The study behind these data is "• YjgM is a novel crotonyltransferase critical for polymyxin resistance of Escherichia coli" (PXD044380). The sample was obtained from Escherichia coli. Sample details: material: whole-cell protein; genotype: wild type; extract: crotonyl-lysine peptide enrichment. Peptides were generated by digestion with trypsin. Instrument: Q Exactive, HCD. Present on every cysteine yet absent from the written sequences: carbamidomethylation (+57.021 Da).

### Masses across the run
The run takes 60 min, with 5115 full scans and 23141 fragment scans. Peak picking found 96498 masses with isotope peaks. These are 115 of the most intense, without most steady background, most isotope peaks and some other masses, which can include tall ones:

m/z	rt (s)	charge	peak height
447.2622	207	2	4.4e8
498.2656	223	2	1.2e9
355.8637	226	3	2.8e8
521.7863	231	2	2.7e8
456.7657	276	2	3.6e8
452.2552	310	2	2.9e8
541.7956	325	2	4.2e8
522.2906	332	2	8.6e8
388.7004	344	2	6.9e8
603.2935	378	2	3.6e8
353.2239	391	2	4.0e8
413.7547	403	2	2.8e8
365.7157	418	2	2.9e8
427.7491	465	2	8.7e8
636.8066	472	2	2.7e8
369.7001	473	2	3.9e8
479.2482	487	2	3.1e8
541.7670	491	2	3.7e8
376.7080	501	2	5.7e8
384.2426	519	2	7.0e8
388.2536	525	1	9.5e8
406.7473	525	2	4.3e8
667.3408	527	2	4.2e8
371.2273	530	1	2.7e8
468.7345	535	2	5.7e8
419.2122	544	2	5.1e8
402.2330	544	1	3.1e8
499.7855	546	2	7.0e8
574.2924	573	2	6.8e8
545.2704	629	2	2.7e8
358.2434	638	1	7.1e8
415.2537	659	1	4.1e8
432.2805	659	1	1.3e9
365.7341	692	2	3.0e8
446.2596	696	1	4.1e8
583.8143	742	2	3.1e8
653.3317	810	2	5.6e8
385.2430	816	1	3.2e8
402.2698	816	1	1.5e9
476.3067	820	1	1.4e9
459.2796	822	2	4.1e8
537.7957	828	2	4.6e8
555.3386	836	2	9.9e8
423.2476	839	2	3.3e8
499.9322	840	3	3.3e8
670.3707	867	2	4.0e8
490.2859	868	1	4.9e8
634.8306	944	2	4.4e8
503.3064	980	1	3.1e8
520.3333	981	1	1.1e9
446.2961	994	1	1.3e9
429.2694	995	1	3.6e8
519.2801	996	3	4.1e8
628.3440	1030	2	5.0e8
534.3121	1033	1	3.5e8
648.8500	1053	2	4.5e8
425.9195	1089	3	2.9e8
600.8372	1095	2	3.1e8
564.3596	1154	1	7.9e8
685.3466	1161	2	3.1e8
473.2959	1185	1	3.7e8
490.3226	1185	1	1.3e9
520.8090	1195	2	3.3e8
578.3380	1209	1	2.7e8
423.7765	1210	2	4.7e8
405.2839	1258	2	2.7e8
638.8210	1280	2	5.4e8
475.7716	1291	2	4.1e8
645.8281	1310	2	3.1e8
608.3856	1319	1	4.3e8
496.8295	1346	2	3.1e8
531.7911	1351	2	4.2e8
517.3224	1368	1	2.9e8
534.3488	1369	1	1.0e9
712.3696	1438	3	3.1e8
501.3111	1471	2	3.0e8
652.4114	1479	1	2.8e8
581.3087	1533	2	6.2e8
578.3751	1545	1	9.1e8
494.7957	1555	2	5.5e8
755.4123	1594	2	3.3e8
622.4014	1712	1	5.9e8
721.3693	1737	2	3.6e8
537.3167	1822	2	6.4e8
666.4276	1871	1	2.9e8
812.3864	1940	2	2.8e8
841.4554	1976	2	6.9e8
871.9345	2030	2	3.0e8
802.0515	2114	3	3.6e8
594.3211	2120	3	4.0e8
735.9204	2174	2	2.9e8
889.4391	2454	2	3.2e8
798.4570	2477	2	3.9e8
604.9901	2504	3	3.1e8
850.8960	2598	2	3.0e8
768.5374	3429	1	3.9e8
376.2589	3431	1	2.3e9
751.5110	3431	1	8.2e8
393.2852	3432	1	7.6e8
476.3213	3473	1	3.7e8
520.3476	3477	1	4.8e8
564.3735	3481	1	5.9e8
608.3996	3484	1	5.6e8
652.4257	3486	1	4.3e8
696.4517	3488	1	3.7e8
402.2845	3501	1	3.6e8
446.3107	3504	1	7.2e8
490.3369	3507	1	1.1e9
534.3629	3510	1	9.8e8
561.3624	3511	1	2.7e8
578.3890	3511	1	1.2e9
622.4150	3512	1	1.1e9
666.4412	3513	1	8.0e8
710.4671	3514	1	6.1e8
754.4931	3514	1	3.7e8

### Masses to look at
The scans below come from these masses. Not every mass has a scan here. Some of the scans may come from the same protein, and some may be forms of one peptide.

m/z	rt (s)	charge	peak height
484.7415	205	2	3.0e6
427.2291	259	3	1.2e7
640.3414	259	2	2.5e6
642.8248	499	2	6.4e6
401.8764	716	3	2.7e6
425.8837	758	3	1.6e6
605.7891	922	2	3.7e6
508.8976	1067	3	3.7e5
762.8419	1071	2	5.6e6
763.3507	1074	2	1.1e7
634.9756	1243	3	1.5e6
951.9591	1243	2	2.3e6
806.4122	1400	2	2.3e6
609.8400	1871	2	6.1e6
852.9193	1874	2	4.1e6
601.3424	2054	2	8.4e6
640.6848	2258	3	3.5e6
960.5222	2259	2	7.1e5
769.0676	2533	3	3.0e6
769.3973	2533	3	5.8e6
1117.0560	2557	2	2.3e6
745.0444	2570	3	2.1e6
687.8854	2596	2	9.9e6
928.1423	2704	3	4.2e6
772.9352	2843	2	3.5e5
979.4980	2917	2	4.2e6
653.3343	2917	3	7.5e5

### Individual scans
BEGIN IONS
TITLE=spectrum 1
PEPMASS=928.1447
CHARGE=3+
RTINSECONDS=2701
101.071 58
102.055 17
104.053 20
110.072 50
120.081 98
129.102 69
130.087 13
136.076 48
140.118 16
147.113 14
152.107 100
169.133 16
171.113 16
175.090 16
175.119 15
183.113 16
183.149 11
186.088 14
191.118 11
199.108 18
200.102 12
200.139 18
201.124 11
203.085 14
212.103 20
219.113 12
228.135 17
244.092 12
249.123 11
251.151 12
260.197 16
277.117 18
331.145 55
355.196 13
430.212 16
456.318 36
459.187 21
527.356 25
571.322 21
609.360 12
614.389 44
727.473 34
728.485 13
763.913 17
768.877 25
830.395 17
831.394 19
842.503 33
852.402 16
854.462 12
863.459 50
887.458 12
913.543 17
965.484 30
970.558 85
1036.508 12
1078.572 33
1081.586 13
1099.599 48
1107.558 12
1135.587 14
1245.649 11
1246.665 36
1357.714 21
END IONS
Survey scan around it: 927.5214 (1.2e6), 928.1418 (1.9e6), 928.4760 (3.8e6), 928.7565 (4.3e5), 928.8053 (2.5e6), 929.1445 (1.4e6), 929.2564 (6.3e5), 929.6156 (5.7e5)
Assigned peaks:
- 101.07: immonium Q
- 102.06: immonium E
- 104.05: immonium M
- 110.07: immonium H
- 120.08: immonium F
- 129.10: y1-18
- 130.09: y1-17
- 147.11: y1
- 171.11: int VA
- 175.09: a2
- 183.11: int LS-18
- 186.09: int NA
- 191.12: int AF-28
- 200.10: int AQ
- 200.14: int QV-28
- 201.12: int LS
- 203.09: b2
- 219.11: int AF
- 228.14: int QV
- 244.09: int EN
- 249.12: int FE-28
- 251.15: int HI
- 260.20: y2
- 277.12: int FE
- 331.15: b3
- 355.20: int SAK(+68.03)
- 430.21: b4
- 456.32: y3
- 527.36: y4
- 614.39: y5
- 727.47: y6
- 768.88: b15^2
- 842.50: y7
- 852.40: b8
- 913.54: y8
- 965.48: b9
- 970.56: y9
- 1078.57: b10
- 1081.59: y10-18
- 1099.60: y10
- 1135.59: b11
- 1246.67: y11
What it could be:
  MAQVAVDHILGSENAFEGADLSAK(+68.03)LK, 99%
Protein: Nitrite reductase (NADH) large subunit (nirB, P08201)

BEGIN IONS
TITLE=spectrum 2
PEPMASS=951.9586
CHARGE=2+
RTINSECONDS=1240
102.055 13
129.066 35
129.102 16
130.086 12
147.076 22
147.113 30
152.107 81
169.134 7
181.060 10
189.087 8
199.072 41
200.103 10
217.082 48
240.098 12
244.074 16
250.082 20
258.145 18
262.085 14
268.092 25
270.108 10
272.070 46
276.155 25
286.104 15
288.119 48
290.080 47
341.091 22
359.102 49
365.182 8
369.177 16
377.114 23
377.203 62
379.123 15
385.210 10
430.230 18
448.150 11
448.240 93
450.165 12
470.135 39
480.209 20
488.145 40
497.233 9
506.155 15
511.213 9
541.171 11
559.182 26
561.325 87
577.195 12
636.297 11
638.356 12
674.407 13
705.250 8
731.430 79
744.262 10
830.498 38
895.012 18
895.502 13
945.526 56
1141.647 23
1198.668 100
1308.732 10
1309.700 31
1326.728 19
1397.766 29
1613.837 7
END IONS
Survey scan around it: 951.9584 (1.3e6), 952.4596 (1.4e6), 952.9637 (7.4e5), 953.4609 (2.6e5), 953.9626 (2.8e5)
Assigned peaks:
- 102.06: a1
- 129.10: y1-18
- 130.09: y1-17
- 147.11: y1
- 189.09: int SE-28
- 199.07: int SE-18
- 200.10: int AQ
- 217.08: int SE
- 258.15: y2-18
- 262.09: a2
- 270.11: int SEA-18
- 272.07: b2-18
- 276.16: y2
- 288.12: int SEA
- 290.08: b2
- 359.10: b3-18
- 369.18: int GK(+68.03)D
- 377.11: b3
- 377.20: y3
- 385.21: int DVGI
- 430.23: y4-18
- 448.15: int CSEA
- 448.24: y4
- 488.15: b4-18
- 497.23: int QGK(+68.03)D
- 506.16: b4
- 559.18: b5-18
- 561.33: y5
- 577.20: b5
- 674.41: y6
- 705.25: b6
- 731.43: y7
- 744.26: b7-18
- 830.50: y8
- 945.53: y9
- 1141.65: y10
- 1198.67: y11
- 1309.70: y12-17
- 1326.73: y12
- 1397.77: y13
- 1613.84: y15
What it could be:
  ECSEAQGK(+68.03)DVGIIATEK, 99%
Protein: Nitrite reductase (NADH) large subunit (nirB, P08201)

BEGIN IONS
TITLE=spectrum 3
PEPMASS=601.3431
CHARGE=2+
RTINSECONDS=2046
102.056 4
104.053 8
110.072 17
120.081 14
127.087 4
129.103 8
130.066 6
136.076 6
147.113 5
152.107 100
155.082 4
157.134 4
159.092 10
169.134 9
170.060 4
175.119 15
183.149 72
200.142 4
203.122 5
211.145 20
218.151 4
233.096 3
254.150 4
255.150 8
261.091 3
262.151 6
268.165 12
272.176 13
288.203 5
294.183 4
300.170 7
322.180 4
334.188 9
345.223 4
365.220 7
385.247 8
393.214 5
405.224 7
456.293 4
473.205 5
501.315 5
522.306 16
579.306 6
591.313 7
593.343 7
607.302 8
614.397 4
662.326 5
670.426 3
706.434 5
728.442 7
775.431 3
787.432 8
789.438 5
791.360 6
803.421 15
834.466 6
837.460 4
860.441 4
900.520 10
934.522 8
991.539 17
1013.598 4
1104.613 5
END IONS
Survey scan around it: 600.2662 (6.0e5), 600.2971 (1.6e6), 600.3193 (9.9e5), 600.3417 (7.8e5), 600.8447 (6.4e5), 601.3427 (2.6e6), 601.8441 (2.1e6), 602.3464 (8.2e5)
Assigned peaks:
- 104.05: immonium M
- 110.07: immonium H
- 183.15: a2
- 211.15: b2
- 268.17: b3
- 365.22: b4
- 385.25: y3
- 405.22: int AHK(+68.03)
- 522.31: y4
- 593.34: y5
- 706.43: y6
- 837.46: y7
- 934.52: y8
- 991.54: y9
- 1104.61: y10
What it could be:
  PLGPMLAHK(+68.03)GL, 90%
Protein: Purine nucleoside phosphoramidase (hinT, P0ACE8)

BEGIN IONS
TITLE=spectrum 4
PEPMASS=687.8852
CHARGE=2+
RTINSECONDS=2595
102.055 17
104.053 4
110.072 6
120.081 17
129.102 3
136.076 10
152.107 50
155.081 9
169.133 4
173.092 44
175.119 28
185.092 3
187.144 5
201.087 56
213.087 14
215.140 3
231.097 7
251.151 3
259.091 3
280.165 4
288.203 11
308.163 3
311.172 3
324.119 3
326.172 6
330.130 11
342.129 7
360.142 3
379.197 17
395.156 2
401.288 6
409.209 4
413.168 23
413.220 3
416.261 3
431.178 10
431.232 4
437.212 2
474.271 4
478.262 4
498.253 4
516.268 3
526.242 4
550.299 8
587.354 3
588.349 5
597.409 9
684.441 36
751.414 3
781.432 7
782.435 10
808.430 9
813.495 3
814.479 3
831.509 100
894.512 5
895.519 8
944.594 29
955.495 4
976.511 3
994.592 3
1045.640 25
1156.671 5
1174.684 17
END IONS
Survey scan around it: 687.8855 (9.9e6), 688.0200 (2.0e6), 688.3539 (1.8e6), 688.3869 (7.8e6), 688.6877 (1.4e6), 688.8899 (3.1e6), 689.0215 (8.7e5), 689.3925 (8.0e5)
Assigned peaks:
- 102.06: immonium E
- 120.08: immonium F
- 173.09: a2
- 175.12: y1
- 187.14: int TI-28
- 201.09: b2
- 213.09: int ET-18
- 215.14: int TI
- 231.10: int ET
- 259.09: int EE
- 288.20: y2
- 330.13: b3
- 342.13: int EET-18
- 360.14: int EET
- 401.29: y3
- 413.17: b4-18
- 413.22: int FSK(+68.03)-18
- 416.26: y6^2
- 431.18: b4
- 431.23: int FSK(+68.03)
- 597.41: y4
- 684.44: y5
- 813.50: y6-18
- 814.48: y6-17
- 831.51: y6
- 944.59: y7
- 1045.64: y8
- 1156.67: y9-18
- 1174.68: y9
What it could be:
  AEETIFSK(+68.03)IIR, 99%
Protein: Purine nucleoside phosphoramidase (hinT, P0ACE8)
Likely also present: IHAEVPLSEMFGYATQLR [z=3] - b2 251.15, b5 550.30, y5 588.35, y6 751.41, y7 808.43, y8 955.50, b9 976.51

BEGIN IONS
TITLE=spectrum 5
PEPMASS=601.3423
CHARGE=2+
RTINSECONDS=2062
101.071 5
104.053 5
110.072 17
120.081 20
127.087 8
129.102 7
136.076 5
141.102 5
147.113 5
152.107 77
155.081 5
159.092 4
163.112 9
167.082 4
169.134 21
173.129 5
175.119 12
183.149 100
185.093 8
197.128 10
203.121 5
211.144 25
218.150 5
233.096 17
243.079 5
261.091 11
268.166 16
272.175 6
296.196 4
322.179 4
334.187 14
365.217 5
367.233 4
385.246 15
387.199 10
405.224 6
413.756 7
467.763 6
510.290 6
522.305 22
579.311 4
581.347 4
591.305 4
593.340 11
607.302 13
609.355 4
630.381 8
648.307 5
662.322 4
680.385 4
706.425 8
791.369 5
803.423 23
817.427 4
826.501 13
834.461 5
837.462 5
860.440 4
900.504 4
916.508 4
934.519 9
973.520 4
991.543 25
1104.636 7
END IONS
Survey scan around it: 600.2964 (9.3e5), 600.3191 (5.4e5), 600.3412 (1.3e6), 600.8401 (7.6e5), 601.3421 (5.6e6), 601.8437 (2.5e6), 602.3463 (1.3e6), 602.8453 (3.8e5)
The same precursor as scan 3 and at about the same time. Shared peaks include scan 3's y3, y4, y5, y6, y7, y8, y9 and y10.
Assigned peaks:
- 104.05: immonium M
- 110.07: immonium H
- 127.09: int GP-28
- 155.08: int GP
- 183.15: a2
- 211.14: b2
- 268.17: b3
- 334.19: int HK(+68.03)
- 365.22: b4
- 367.23: y3-18
- 385.25: y3
- 405.22: int AHK(+68.03)
- 467.76: y8^2
- 522.31: y4
- 593.34: y5
- 680.39: b7
- 706.43: y6
- 817.43: b8
- 837.46: y7
- 934.52: y8
- 991.54: y9
- 1104.64: y10
What it could be:
  PLGPMLAHK(+68.03)GL, 90%
Protein: Purine nucleoside phosphoramidase (hinT, P0ACE8)

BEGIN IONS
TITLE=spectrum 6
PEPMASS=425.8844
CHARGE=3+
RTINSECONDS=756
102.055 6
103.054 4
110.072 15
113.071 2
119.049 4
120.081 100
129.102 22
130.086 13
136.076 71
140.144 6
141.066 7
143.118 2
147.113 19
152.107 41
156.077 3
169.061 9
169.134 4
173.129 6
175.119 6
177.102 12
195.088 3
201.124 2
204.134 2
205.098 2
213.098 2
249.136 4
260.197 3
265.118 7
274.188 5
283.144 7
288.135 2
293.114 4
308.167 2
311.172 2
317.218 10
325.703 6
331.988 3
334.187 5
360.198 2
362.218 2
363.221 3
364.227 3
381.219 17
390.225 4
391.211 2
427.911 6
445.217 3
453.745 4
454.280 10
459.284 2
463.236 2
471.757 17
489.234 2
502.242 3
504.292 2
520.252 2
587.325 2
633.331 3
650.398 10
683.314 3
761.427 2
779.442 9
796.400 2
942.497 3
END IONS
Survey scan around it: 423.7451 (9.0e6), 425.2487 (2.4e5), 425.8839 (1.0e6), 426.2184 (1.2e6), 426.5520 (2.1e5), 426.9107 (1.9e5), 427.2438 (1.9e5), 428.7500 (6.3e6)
Assigned peaks:
- 102.06: a1
- 110.07: immonium H
- 120.08: immonium F
- 129.10: y1-18
- 130.09: y1-17
- 136.08: immonium Y
- 147.11: y1
- 169.06: b2-18
- 177.10: int GF-28
- 195.09: int HG
- 205.10: int GF
- 260.20: y2
- 265.12: int YE-28
- 293.11: int YE
- 317.22: y3
- 325.70: y5^2
- 334.19: int K(+68.03)H
- 381.22: y6-18^2
- 390.23: y6^2
- 391.21: int K(+68.03)HG
- 454.28: y4
- 471.76: y7^2
- 489.23: int YEK(+68.03)
- 504.29: int K(+68.03)HGI
- 520.25: int EK(+68.03)HG
- 650.40: y5
- 761.43: y6-18
- 779.44: y6
- 942.50: y7
What it could be:
  EGFYEK(+68.03)HGIK, 99%
Protein: Nitrite reductase (NADH) large subunit (nirB, P08201)

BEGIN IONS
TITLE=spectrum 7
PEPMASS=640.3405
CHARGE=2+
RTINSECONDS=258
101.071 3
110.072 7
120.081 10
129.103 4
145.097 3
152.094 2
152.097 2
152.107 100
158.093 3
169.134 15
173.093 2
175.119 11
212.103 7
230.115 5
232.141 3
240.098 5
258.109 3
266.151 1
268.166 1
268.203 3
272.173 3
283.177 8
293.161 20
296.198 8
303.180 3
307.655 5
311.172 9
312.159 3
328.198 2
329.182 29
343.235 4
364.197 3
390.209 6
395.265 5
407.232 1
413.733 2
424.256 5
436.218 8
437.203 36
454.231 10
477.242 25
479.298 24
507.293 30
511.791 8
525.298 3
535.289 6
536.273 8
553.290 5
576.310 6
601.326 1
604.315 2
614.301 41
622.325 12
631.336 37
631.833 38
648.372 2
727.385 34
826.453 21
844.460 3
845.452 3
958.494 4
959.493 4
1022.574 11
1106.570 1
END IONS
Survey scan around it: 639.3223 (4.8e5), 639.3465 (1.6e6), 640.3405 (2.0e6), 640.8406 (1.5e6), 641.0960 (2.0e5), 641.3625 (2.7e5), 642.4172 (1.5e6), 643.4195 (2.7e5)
Assigned peaks:
- 101.07: a1
- 110.07: immonium H
- 158.09: y1-17
- 175.12: y1
- 230.12: a2
- 232.14: y2
- 240.10: b2-18
- 258.11: b2
- 268.20: int K(+68.03)V-28
- 296.20: int K(+68.03)V
- 303.18: y3
- 307.66: y6^2
- 364.20: y7^2
- 390.21: y4
- 413.73: y8^2
- 436.22: b3-18
- 437.20: b3-17
- 454.23: b3
- 477.24: y5
- 511.79: y9^2
- 535.29: b4-18
- 536.27: b4-17
- 576.31: y10^2
- 614.30: y6
- 631.34: parent-18^2
- 631.83: parent-17^2
- 648.37: b5-18
- 727.39: y7
- 826.45: y8
- 959.49: b8-18
- 1022.57: y9
What it could be:
  QEK(+68.03)VIHSSAGR, 99%
Protein: Nitrite reductase (NADH) large subunit (nirB, P08201)

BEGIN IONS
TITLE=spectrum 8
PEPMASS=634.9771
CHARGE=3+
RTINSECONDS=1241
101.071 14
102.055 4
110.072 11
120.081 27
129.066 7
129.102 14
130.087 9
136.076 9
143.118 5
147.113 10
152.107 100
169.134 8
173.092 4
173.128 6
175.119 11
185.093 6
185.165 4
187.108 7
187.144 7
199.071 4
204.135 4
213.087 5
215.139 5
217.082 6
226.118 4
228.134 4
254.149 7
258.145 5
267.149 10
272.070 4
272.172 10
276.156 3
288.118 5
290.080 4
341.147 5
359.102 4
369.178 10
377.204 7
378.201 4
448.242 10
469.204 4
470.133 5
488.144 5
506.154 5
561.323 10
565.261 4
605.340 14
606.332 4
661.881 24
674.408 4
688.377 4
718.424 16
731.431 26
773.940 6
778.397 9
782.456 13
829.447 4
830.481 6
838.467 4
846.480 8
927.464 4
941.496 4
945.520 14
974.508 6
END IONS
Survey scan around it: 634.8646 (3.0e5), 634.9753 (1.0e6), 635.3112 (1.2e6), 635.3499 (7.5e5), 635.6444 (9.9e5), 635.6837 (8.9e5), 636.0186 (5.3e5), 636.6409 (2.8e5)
Same neutral mass as scan 2, in a different charge state and at about the same time. Shared peaks include that scan's y1, y2, y3, y4, y5, y6, y7 and y9.
Assigned peaks:
- 101.07: immonium Q
- 102.06: a1
- 129.10: y1-18
- 130.09: y1-17
- 147.11: y1
- 258.15: y2-18
- 272.07: b2-18
- 276.16: y2
- 288.12: int SEA
- 290.08: b2
- 359.10: b3-18
- 369.18: int GK(+68.03)D
- 377.20: y3
- 448.24: y4
- 488.14: b4-18
- 506.15: b4
- 561.32: y5
- 674.41: y6
- 731.43: y7
- 945.52: y9
What it could be:
  ECSEAQGK(+68.03)DVGIIATEK, 99%
Protein: Nitrite reductase (NADH) large subunit (nirB, P08201)

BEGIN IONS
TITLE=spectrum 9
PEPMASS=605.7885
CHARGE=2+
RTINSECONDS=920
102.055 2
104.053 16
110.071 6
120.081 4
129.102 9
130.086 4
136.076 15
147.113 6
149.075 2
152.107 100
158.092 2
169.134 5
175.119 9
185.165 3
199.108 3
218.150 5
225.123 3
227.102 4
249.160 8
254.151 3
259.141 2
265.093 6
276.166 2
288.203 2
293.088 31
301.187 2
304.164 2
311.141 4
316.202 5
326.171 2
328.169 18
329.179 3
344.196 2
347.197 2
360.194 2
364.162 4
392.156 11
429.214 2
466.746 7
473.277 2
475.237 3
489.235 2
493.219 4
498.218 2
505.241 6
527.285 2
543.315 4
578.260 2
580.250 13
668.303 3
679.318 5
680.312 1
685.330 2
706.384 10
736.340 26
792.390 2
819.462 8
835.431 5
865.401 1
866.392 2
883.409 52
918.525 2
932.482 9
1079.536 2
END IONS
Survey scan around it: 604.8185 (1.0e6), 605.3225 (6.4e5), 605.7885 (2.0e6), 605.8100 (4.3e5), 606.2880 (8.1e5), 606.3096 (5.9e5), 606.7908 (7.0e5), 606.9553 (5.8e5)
Assigned peaks:
- 104.05: immonium M
- 120.08: immonium F
- 158.09: y1-17
- 175.12: y1
- 259.14: y2-17
- 276.17: y2
- 304.16: int FGV
- 311.14: b2-17
- 328.17: b2
- 475.24: b3
- 493.22: y4
- 580.25: y5
- 679.32: y6
- 736.34: y7
- 865.40: y8-18
- 883.41: y8
- 1079.54: y9
What it could be:
  MK(+68.03)FGVSGCTR, 99%
Protein: Nitrite reductase (NADH) large subunit (nirB, P08201)

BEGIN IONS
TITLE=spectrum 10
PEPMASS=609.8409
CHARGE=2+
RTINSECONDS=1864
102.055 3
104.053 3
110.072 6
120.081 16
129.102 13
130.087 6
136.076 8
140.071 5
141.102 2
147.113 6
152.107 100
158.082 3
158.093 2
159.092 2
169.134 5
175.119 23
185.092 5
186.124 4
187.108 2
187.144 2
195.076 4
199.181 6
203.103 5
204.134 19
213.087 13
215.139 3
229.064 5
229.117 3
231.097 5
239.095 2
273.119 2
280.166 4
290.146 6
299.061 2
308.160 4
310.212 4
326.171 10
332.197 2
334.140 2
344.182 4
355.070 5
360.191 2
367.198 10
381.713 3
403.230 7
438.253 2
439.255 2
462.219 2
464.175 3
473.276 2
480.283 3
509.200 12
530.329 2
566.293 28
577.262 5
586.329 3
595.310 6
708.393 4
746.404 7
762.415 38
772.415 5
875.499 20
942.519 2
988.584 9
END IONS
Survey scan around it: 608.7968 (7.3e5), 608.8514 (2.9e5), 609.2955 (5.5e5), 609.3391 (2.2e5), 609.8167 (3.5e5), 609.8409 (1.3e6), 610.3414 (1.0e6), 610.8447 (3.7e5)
Assigned peaks:
- 102.06: a1
- 136.08: immonium Y
- 158.09: y1-17
- 175.12: y1
- 203.10: a2
- 213.09: b2-18
- 231.10: b2
- 273.12: y2-17
- 290.15: y2
- 326.17: b3-18
- 344.18: b3
- 381.71: y5^2
- 403.23: y3
- 438.25: y6^2
- 439.26: b4-18
- 473.28: int IK(+68.03)Y
- 566.29: y4
- 762.42: y5
- 875.50: y6
- 988.58: y7
What it could be:
  ETLIK(+68.03)YLDR, 99%
Protein: Nitrite reductase (NADH) large subunit (nirB, P08201)

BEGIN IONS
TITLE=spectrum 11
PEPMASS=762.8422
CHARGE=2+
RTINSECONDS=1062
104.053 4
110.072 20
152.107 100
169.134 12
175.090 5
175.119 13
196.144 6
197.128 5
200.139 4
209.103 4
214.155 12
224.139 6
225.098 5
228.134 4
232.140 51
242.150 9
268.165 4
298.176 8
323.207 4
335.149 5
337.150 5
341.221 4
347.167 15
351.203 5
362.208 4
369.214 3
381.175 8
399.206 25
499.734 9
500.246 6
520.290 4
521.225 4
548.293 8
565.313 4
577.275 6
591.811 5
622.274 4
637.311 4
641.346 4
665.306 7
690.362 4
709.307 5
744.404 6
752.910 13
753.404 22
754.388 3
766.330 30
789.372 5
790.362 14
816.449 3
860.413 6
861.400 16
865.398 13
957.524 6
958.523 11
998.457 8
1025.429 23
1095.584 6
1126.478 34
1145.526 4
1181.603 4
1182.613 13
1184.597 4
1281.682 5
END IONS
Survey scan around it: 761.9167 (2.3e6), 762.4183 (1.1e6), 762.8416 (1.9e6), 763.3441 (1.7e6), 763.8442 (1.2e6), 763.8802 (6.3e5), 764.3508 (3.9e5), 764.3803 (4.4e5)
Assigned peaks:
- 104.05: immonium M
- 175.09: a2
- 175.12: y1
- 335.15: y2
- 351.20: int AK(+68.03)T-18
- 369.21: int AK(+68.03)T
- 399.21: b3
- 521.23: y3
- 622.27: y4
- 709.31: y5
- 766.33: y6
- 865.40: y7
- 1025.43: y8
- 1126.48: y9
What it could be:
  MAK(+68.03)TCVGSTWCR, 99%
Protein: Nitrite reductase (NADH) large subunit (nirB, P08201)

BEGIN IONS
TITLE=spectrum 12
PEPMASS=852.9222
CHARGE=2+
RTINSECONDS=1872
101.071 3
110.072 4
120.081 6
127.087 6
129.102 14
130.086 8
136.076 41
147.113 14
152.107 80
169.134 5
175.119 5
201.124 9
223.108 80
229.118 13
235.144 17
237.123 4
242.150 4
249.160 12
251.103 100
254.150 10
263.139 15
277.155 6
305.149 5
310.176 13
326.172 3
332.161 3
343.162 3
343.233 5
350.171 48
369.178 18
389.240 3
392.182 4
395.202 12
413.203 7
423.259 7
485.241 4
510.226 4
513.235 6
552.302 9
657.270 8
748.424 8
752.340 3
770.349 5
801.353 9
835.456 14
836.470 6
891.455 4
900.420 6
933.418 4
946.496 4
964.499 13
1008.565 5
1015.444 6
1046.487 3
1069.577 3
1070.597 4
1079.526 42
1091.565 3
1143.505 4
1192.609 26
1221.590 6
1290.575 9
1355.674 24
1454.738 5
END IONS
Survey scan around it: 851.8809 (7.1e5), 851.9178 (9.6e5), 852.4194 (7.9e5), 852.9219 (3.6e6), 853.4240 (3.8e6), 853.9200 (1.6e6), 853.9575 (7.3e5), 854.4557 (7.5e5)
Assigned peaks:
- 129.10: y1-18
- 130.09: y1-17
- 136.08: immonium Y
- 147.11: y1
- 201.12: int LD-28
- 223.11: a2
- 229.12: int LD
- 235.14: int YV-28
- 249.16: int YL-28
- 251.10: b2
- 263.14: int YV
- 277.16: int YL
- 310.18: y2
- 326.17: int K(+68.03)E
- 332.16: b3-18
- 350.17: b3
- 392.18: int YLD
- 413.20: int ESK(+68.03)
- 423.26: y3
- 485.24: a4
- 513.24: b4
- 552.30: y4
- 748.42: y5
- 835.46: y6
- 946.50: y7-18
- 964.50: y7
- 1079.53: y8
- 1192.61: y9
- 1355.67: y10
- 1454.74: y11
What it could be:
  SYVYLDESK(+68.03)EIYK, 99%
Protein: Nitrite reductase (NADH) large subunit (nirB, P08201)

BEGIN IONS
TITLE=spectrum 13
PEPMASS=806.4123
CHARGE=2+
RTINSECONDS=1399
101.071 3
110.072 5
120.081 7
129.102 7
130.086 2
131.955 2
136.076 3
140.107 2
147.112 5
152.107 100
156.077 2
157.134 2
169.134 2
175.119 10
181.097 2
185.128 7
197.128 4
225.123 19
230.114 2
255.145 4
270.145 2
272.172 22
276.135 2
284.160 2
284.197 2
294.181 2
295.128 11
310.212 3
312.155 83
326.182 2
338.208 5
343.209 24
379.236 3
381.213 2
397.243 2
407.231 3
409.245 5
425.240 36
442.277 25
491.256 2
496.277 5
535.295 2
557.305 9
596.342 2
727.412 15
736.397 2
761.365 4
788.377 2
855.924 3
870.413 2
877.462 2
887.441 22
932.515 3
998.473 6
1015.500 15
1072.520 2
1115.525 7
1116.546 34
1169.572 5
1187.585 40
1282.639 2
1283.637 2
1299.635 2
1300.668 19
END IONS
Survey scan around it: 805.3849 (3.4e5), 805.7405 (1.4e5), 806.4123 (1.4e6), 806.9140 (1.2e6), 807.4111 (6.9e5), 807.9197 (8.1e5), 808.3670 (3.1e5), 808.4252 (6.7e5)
Assigned peaks:
- 101.07: immonium Q
- 157.13: int LA-28
- 175.12: y1
- 185.13: int LA
- 230.11: int TQ
- 255.15: y2-17
- 272.17: y2
- 284.16: a2
- 295.13: b2-17
- 310.21: int K(+68.03)L
- 312.16: b2
- 326.18: y3-17
- 343.21: y3
- 397.24: a3
- 407.23: b3-18
- 425.24: b3
- 442.28: y4
- 496.28: b4
- 557.31: y5
- 727.41: y7
- 870.41: y8-17
- 887.44: y8
- 998.47: y9-17
- 1015.50: y9
- 1116.55: y10
- 1169.57: y11-18
- 1187.59: y11
- 1283.64: y12-17
- 1300.67: y12
What it could be:
  DK(+68.03)LATQCGLDVAPR, 99%
Protein: Nitrite reductase (NADH) large subunit (nirB, P08201)

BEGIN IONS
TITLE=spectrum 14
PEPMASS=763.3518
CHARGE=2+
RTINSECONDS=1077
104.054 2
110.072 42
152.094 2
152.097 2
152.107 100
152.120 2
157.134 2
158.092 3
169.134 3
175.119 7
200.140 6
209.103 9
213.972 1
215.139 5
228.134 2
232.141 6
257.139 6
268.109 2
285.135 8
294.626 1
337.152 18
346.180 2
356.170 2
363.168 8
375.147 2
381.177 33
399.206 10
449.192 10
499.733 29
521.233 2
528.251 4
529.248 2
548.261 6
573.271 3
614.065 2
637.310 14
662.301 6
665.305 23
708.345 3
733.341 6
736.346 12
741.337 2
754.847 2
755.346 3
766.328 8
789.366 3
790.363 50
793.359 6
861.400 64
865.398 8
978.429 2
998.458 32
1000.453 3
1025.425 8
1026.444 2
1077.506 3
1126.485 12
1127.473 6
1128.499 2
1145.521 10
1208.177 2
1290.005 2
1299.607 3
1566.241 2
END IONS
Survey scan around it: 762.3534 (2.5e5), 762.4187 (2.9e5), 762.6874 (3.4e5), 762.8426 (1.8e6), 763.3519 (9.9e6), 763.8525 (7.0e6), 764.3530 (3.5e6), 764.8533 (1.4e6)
Assigned peaks:
- 104.05: immonium M
- 158.09: y1-17
- 175.12: y1
- 399.21: b3
- 521.23: y3
- 741.34: b6-18
- 766.33: y6
- 865.40: y7
- 1025.43: y8
- 1126.49: y9
What it could be:
  MAK(+68.03)TCVGSTWCR via the M+1 peak, 40%
Protein: Nitrite reductase (NADH) large subunit (nirB, P08201), if the peptide is right

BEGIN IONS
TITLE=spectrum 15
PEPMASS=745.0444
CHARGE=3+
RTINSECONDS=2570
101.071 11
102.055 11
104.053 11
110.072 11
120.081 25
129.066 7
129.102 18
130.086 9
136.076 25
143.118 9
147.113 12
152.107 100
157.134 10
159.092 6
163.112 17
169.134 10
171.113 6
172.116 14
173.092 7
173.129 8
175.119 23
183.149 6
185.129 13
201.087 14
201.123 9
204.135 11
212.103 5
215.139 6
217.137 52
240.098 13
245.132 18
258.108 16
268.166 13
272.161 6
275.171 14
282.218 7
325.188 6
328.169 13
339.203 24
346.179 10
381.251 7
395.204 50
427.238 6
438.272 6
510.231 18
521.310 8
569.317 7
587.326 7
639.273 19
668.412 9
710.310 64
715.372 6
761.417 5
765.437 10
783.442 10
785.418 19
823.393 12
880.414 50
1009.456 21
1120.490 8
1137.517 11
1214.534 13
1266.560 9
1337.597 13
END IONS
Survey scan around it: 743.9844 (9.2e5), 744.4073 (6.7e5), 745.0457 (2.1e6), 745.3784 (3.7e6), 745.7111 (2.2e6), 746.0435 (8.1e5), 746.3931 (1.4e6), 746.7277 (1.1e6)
Assigned peaks:
- 101.07: immonium Q
- 102.06: immonium E
- 104.05: immonium M
- 136.08: immonium Y
- 143.12: int VA-28
- 157.13: int IA-28
- 171.11: int VA
- 173.09: int AE-28
- 173.13: int TV-28
- 175.12: y1
- 185.13: int IA
- 201.09: int AE
- 201.12: int TV
- 215.14: int IT
- 217.14: a2
- 240.10: int EQ-18
- 245.13: b2
- 258.11: int EQ
- 268.17: int AK(+68.03)
- 272.16: int TVA
- 328.17: b3-18
- 339.20: int AAK(+68.03)
- 346.18: b3
- 381.25: int AK(+68.03)I
- 395.20: y3
- 427.24: b4-18
- 438.27: int VAAK(+68.03)
- 510.23: y4
- 569.32: b6-18
- 587.33: b6
- 639.27: y5
- 710.31: y6
- 765.44: b7-18
- 783.44: b7
- 823.39: y7
- 880.41: y8
- 1009.46: y9
- 1120.49: y10-17
- 1137.52: y10
- 1266.56: y11
- 1337.60: y12
What it could be:
  MITVAAK(+68.03)IAEQEGIAEDGYR, 99%
Protein: Purine nucleoside phosphoramidase (hinT, P0ACE8)

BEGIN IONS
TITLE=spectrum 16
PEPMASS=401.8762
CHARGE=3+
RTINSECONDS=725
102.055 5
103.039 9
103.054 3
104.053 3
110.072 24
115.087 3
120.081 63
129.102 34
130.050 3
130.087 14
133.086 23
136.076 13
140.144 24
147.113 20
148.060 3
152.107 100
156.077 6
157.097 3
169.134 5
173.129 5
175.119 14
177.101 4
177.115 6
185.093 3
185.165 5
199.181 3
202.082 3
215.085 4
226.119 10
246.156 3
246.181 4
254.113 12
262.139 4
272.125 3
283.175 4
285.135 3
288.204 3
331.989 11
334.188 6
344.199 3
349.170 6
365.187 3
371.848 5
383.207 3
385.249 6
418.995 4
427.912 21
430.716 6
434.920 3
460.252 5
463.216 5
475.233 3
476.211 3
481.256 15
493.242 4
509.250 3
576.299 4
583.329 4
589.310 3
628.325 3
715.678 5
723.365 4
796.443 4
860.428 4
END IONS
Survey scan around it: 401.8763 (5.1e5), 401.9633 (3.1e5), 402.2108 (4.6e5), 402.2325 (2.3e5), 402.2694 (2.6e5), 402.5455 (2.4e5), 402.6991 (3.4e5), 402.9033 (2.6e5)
Assigned peaks:
- 110.07: immonium H
- 120.08: immonium F
- 129.10: y1-18
- 130.09: y1-17
- 147.11: y1
- 262.14: y2
- 344.20: b2
- 349.17: y3
- 430.72: y7^2
- 463.22: y4
- 481.26: b3
- 576.30: y5
- 628.33: b4
- 723.37: y6
- 860.43: y7
What it could be:
  FK(+68.03)HFINSDK, 99%
Protein: Nitrite reductase (NADH) large subunit (nirB, P08201)

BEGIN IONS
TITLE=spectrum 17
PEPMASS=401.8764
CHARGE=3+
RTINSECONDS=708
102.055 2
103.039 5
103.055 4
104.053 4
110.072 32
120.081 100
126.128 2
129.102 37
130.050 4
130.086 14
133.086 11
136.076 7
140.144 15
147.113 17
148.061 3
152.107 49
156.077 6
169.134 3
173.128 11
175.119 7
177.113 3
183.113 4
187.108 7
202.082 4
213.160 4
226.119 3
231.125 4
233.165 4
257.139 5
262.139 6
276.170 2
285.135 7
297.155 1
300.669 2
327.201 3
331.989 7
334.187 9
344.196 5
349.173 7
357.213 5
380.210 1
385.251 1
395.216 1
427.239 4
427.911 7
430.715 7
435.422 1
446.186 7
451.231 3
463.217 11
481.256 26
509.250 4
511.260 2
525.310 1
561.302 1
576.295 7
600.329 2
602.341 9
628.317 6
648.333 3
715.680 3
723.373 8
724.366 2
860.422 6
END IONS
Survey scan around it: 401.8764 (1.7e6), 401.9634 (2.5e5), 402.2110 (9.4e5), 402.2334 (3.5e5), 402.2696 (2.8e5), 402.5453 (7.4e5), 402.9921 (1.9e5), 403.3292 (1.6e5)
The same precursor as scan 16 and at about the same time. Recurring here: that scan's y1, y2, y3, y4, y5, y6, y7 and y7^2.
Assigned peaks:
- 110.07: immonium H
- 120.08: immonium F
- 129.10: y1-18
- 130.09: y1-17
- 147.11: y1
- 202.08: int NS
- 257.14: int HF-28
- 262.14: y2
- 285.14: int HF
- 334.19: int K(+68.03)H
- 344.20: b2
- 349.17: y3
- 430.72: y7^2
- 446.19: y4-17
- 463.22: y4
- 481.26: b3
- 576.30: y5
- 600.33: a4
- 628.32: b4
- 723.37: y6
- 860.42: y7
What it could be:
  FK(+68.03)HFINSDK, 99%
Protein: Nitrite reductase (NADH) large subunit (nirB, P08201)

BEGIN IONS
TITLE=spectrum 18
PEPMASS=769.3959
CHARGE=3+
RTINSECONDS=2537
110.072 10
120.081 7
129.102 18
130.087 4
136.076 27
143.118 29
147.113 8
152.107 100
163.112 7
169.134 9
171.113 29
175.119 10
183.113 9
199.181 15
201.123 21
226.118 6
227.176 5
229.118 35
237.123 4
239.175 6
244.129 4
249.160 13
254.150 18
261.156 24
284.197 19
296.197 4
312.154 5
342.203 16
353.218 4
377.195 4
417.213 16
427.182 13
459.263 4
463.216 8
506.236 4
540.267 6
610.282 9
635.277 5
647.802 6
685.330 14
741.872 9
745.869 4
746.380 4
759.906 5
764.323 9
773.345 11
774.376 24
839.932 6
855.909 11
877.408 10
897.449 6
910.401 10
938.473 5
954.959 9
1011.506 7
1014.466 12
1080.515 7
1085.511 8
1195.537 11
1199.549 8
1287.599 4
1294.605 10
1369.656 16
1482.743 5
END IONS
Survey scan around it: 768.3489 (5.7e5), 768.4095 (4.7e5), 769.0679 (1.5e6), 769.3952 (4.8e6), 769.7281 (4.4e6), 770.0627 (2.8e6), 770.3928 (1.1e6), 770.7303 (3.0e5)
Assigned peaks:
- 110.07: immonium H
- 143.12: a2
- 171.11: b2
- 175.12: y1
- 284.20: b3
- 342.20: int IID
- 377.20: y3
- 427.18: int DDK(+68.03)
- 506.24: y4
- 540.27: int IDDK(+68.03)
- 635.28: y5
- 685.33: y12^2
- 741.87: y13^2
- 764.32: y6
- 839.93: y14^2
- 877.41: y7
- 897.45: y15^2
- 954.96: y16^2
- 1011.51: y17^2
- 1014.47: y8
- 1085.51: y9
- 1199.55: y10
- 1369.66: y12
- 1482.74: y13
What it could be:
  AVIIDDK(+68.03)LGLNAHLEEEMAR via the M+1 peak, 90%
Protein: Nitrite reductase (NADH) large subunit (nirB, P08201)

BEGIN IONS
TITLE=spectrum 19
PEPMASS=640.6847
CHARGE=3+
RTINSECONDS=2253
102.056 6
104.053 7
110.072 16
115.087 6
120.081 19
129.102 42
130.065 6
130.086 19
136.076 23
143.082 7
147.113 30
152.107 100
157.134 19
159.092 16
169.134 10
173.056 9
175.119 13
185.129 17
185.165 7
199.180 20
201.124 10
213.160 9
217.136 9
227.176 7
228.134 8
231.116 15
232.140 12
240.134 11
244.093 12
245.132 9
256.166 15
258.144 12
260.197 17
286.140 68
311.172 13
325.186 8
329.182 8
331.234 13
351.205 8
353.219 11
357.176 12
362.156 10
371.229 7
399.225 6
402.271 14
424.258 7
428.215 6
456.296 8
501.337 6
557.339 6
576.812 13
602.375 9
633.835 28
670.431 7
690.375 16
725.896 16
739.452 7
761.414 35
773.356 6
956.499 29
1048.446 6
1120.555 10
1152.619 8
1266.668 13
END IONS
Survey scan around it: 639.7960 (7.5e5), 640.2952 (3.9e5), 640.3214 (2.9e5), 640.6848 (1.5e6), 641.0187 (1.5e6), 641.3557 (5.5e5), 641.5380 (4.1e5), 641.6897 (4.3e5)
Assigned peaks:
- 110.07: immonium H
- 129.10: y1-18
- 130.09: y1-17
- 147.11: y1
- 173.06: b2
- 256.17: int IAA
- 258.14: a3
- 260.20: y2
- 286.14: b3
- 331.23: y3
- 371.23: a4
- 399.23: b4
- 402.27: y4
- 424.26: int INK(+68.03)
- 501.34: y5
- 576.81: y10^2
- 633.84: y11^2
- 690.38: y12^2
- 725.90: y13^2
- 739.45: y7
- 761.41: y14^2
- 956.50: y9
- 1152.62: y10
- 1266.67: y11
What it could be:
  GDLIAAINK(+68.03)GCHTVAALK, 99%
Protein: Nitrite reductase (NADH) large subunit (nirB, P08201)

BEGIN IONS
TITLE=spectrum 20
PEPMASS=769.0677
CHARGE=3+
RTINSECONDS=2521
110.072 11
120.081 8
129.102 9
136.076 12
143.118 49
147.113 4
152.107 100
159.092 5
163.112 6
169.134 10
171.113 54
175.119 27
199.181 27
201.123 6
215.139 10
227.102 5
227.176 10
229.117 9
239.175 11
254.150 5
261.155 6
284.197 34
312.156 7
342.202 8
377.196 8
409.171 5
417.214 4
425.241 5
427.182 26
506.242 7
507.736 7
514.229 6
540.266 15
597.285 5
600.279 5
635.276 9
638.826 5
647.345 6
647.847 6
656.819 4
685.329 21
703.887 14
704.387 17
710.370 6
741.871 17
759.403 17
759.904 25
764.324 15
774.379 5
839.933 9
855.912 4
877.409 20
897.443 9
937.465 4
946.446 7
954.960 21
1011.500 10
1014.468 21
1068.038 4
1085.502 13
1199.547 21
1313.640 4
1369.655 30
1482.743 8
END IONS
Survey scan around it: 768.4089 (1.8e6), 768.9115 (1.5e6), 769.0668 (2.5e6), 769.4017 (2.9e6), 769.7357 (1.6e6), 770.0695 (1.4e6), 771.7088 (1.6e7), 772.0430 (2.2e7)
Assigned peaks:
- 110.07: immonium H
- 143.12: a2
- 171.11: b2
- 175.12: y1
- 199.18: int II-28
- 201.12: int ID-28
- 227.18: int II
- 229.12: int ID
- 284.20: b3
- 312.16: int DK(+68.03)
- 342.20: int IID
- 377.20: y3
- 425.24: int DK(+68.03)L
- 427.18: int DDK(+68.03)
- 506.24: y4
- 507.74: y8^2
- 540.27: int IDDK(+68.03)
- 600.28: y10^2
- 635.28: y5
- 656.82: y11^2
- 685.33: y12^2
- 741.87: y13^2
- 764.32: y6
- 839.93: y14^2
- 877.41: y7
- 897.44: y15^2
- 946.45: y16-17^2
- 954.96: y16^2
- 1011.50: y17^2
- 1014.47: y8
- 1068.04: y18^2
- 1085.50: y9
- 1199.55: y10
- 1369.66: y12
- 1482.74: y13
What it could be:
  AVIIDDK(+68.03)LGLNAHLEEEMAR, 99%
Protein: Nitrite reductase (NADH) large subunit (nirB, P08201)

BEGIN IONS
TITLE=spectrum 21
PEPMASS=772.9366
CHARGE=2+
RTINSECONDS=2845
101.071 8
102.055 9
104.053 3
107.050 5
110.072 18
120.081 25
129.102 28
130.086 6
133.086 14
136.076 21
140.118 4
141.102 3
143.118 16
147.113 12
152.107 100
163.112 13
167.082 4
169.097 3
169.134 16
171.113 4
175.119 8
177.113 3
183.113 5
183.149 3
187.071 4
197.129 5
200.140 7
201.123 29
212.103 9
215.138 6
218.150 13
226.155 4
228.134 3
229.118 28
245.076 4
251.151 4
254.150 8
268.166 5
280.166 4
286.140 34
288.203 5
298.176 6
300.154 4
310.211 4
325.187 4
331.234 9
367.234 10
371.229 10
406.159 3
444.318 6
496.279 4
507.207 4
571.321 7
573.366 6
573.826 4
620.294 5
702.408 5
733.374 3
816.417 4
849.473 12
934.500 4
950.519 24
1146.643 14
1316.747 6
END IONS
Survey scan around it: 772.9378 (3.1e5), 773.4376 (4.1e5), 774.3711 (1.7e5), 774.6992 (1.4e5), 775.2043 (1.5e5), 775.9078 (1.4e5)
Assigned peaks:
- 102.06: immonium E
- 120.08: immonium F
- 129.10: y1-18
- 130.09: y1-17
- 147.11: y1
- 200.14: y2-18
- 201.12: a2
- 218.15: y2
- 229.12: b2
- 286.14: b3
- 300.15: int EGI
- 331.23: y3
- 367.23: int GIK(+68.03)
- 406.16: int FEE
- 444.32: y4
- 496.28: int EGIK(+68.03)
- 507.21: int TFEE
- 573.37: y5
- 573.83: y9^2
- 702.41: y6
- 849.47: y7
- 950.52: y8
- 1146.64: y9
- 1316.75: y11
What it could be:
  VEGIK(+68.03)TFEELLAK, 90%
Protein: Nitrite reductase (NADH) large subunit (nirB, P08201)

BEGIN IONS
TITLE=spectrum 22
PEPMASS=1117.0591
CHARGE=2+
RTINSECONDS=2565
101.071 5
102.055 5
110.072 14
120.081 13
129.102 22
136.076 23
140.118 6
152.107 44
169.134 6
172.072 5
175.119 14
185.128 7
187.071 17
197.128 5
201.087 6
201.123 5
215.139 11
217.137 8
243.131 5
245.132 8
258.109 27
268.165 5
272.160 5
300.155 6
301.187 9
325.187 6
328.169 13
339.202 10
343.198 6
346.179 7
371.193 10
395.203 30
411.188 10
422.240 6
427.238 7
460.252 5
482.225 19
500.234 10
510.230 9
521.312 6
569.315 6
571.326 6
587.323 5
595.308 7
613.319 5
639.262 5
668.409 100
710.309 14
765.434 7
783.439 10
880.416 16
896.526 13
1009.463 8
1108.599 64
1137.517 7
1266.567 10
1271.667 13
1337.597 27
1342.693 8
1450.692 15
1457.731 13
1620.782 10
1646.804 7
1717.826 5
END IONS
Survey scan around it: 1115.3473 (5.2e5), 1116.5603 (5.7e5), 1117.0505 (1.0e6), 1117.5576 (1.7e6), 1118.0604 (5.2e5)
Same neutral mass as scan 15, in a different charge state and at about the same time. The peaks in common include that scan's y3, y4, y6, y8, y9, y10, y11 and y12.
Assigned peaks:
- 101.07: immonium Q
- 102.06: immonium E
- 136.08: immonium Y
- 175.12: y1
- 217.14: a2
- 245.13: b2
- 272.16: int TVA
- 300.16: int EGI
- 328.17: b3-18
- 339.20: int AAK(+68.03)
- 343.20: int TVAA
- 346.18: b3
- 371.19: int EGIA
- 395.20: y3
- 427.24: b4-18
- 510.23: y4
- 569.32: b6-18
- 587.32: b6
- 710.31: y6
- 765.43: b7-18
- 783.44: b7
- 880.42: y8
- 896.53: b8
- 1009.46: y9
- 1137.52: y10
- 1266.57: y11
- 1337.60: y12
- 1450.69: y13
- 1646.80: y14
- 1717.83: y15
What it could be:
  MITVAAK(+68.03)IAEQEGIAEDGYR, 99%
Protein: Purine nucleoside phosphoramidase (hinT, P0ACE8)

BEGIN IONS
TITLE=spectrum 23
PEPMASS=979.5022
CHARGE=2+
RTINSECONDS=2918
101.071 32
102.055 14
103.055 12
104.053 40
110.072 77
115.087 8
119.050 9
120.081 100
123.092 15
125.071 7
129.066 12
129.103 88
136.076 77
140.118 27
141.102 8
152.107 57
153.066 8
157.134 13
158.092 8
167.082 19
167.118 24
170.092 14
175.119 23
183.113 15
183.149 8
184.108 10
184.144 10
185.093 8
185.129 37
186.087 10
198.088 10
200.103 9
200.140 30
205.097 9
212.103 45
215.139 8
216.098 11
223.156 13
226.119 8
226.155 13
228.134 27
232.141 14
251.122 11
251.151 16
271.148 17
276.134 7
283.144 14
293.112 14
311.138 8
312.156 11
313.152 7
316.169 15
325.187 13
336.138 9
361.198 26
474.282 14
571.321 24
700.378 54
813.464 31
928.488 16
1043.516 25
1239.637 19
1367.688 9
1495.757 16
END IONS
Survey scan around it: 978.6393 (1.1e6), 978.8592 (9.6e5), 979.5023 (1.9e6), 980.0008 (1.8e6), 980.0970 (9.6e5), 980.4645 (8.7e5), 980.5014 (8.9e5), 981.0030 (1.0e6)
Assigned peaks:
- 101.07: immonium Q
- 102.06: immonium E
- 104.05: immonium M
- 120.08: immonium F
- 157.13: a2
- 158.09: y1-17
- 167.12: b2-18
- 175.12: y1
- 185.13: b2
- 276.13: int FGA
- 316.17: b3
- 336.14: int MFG
- 361.20: y2
- 474.28: y3
- 700.38: y5
- 813.46: y6
- 928.49: y7
- 1043.52: y8
- 1239.64: y9
- 1367.69: y10
- 1495.76: y12
What it could be:
  LAMFGAQK(+68.03)DDLPEIWR, 90%
Protein: Nitrite reductase (NADH) large subunit (nirB, P08201)

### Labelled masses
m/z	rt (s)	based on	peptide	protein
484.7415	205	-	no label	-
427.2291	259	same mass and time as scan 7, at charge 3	QEK(+68.03)VIHSSAGR	nirB
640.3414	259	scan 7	QEK(+68.03)VIHSSAGR	nirB
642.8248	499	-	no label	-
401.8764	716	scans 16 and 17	FK(+68.03)HFINSDK	nirB
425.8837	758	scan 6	EGFYEK(+68.03)HGIK	nirB
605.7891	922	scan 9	MK(+68.03)FGVSGCTR	nirB
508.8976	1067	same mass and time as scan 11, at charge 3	MAK(+68.03)TCVGSTWCR	nirB
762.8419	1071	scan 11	MAK(+68.03)TCVGSTWCR	nirB
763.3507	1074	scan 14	MAK(+68.03)TCVGSTWCR via the M+1 peak (only a guess)	nirB, if the peptide is right
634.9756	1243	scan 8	ECSEAQGK(+68.03)DVGIIATEK	nirB
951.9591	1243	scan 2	ECSEAQGK(+68.03)DVGIIATEK	nirB
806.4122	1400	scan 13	DK(+68.03)LATQCGLDVAPR	nirB
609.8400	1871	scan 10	ETLIK(+68.03)YLDR	nirB
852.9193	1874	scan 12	SYVYLDESK(+68.03)EIYK	nirB
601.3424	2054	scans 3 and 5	PLGPMLAHK(+68.03)GL	hinT
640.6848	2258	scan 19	GDLIAAINK(+68.03)GCHTVAALK	nirB
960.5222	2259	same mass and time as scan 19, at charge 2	GDLIAAINK(+68.03)GCHTVAALK	nirB
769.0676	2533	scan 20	AVIIDDK(+68.03)LGLNAHLEEEMAR	nirB
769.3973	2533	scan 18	AVIIDDK(+68.03)LGLNAHLEEEMAR via the M+1 peak	nirB
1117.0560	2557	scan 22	MITVAAK(+68.03)IAEQEGIAEDGYR	hinT
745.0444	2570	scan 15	MITVAAK(+68.03)IAEQEGIAEDGYR	hinT
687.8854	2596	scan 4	AEETIFSK(+68.03)IIR	hinT
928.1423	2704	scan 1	MAQVAVDHILGSENAFEGADLSAK(+68.03)LK	nirB
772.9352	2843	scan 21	VEGIK(+68.03)TFEELLAK	nirB
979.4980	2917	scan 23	LAMFGAQK(+68.03)DDLPEIWR	nirB
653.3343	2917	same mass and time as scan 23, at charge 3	LAMFGAQK(+68.03)DDLPEIWR	nirB

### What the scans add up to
- Scans 1, 2, 6, 7, 8, 9, 10, 11, 12, 13, 16, 17, 18, 19, 20, 21 and 23: 14 peptides of Nitrite reductase (NADH) large subunit (nirB, P08201). These scans cover residues 66-75, 88-98, 247-260, 299-324, 345-357, 433-450, 502-514, 603-618, 637-648, 674-700, 727-735, 766-785 and 807-815 of its 847 residues. Scan 14 may belong here too.
- Scans 3, 4, 5, 15 and 22: 3 peptides of Purine nucleoside phosphoramidase (hinT, P0ACE8). These scans cover residues 2-12, 65-84 and 109-119 of its 119 residues.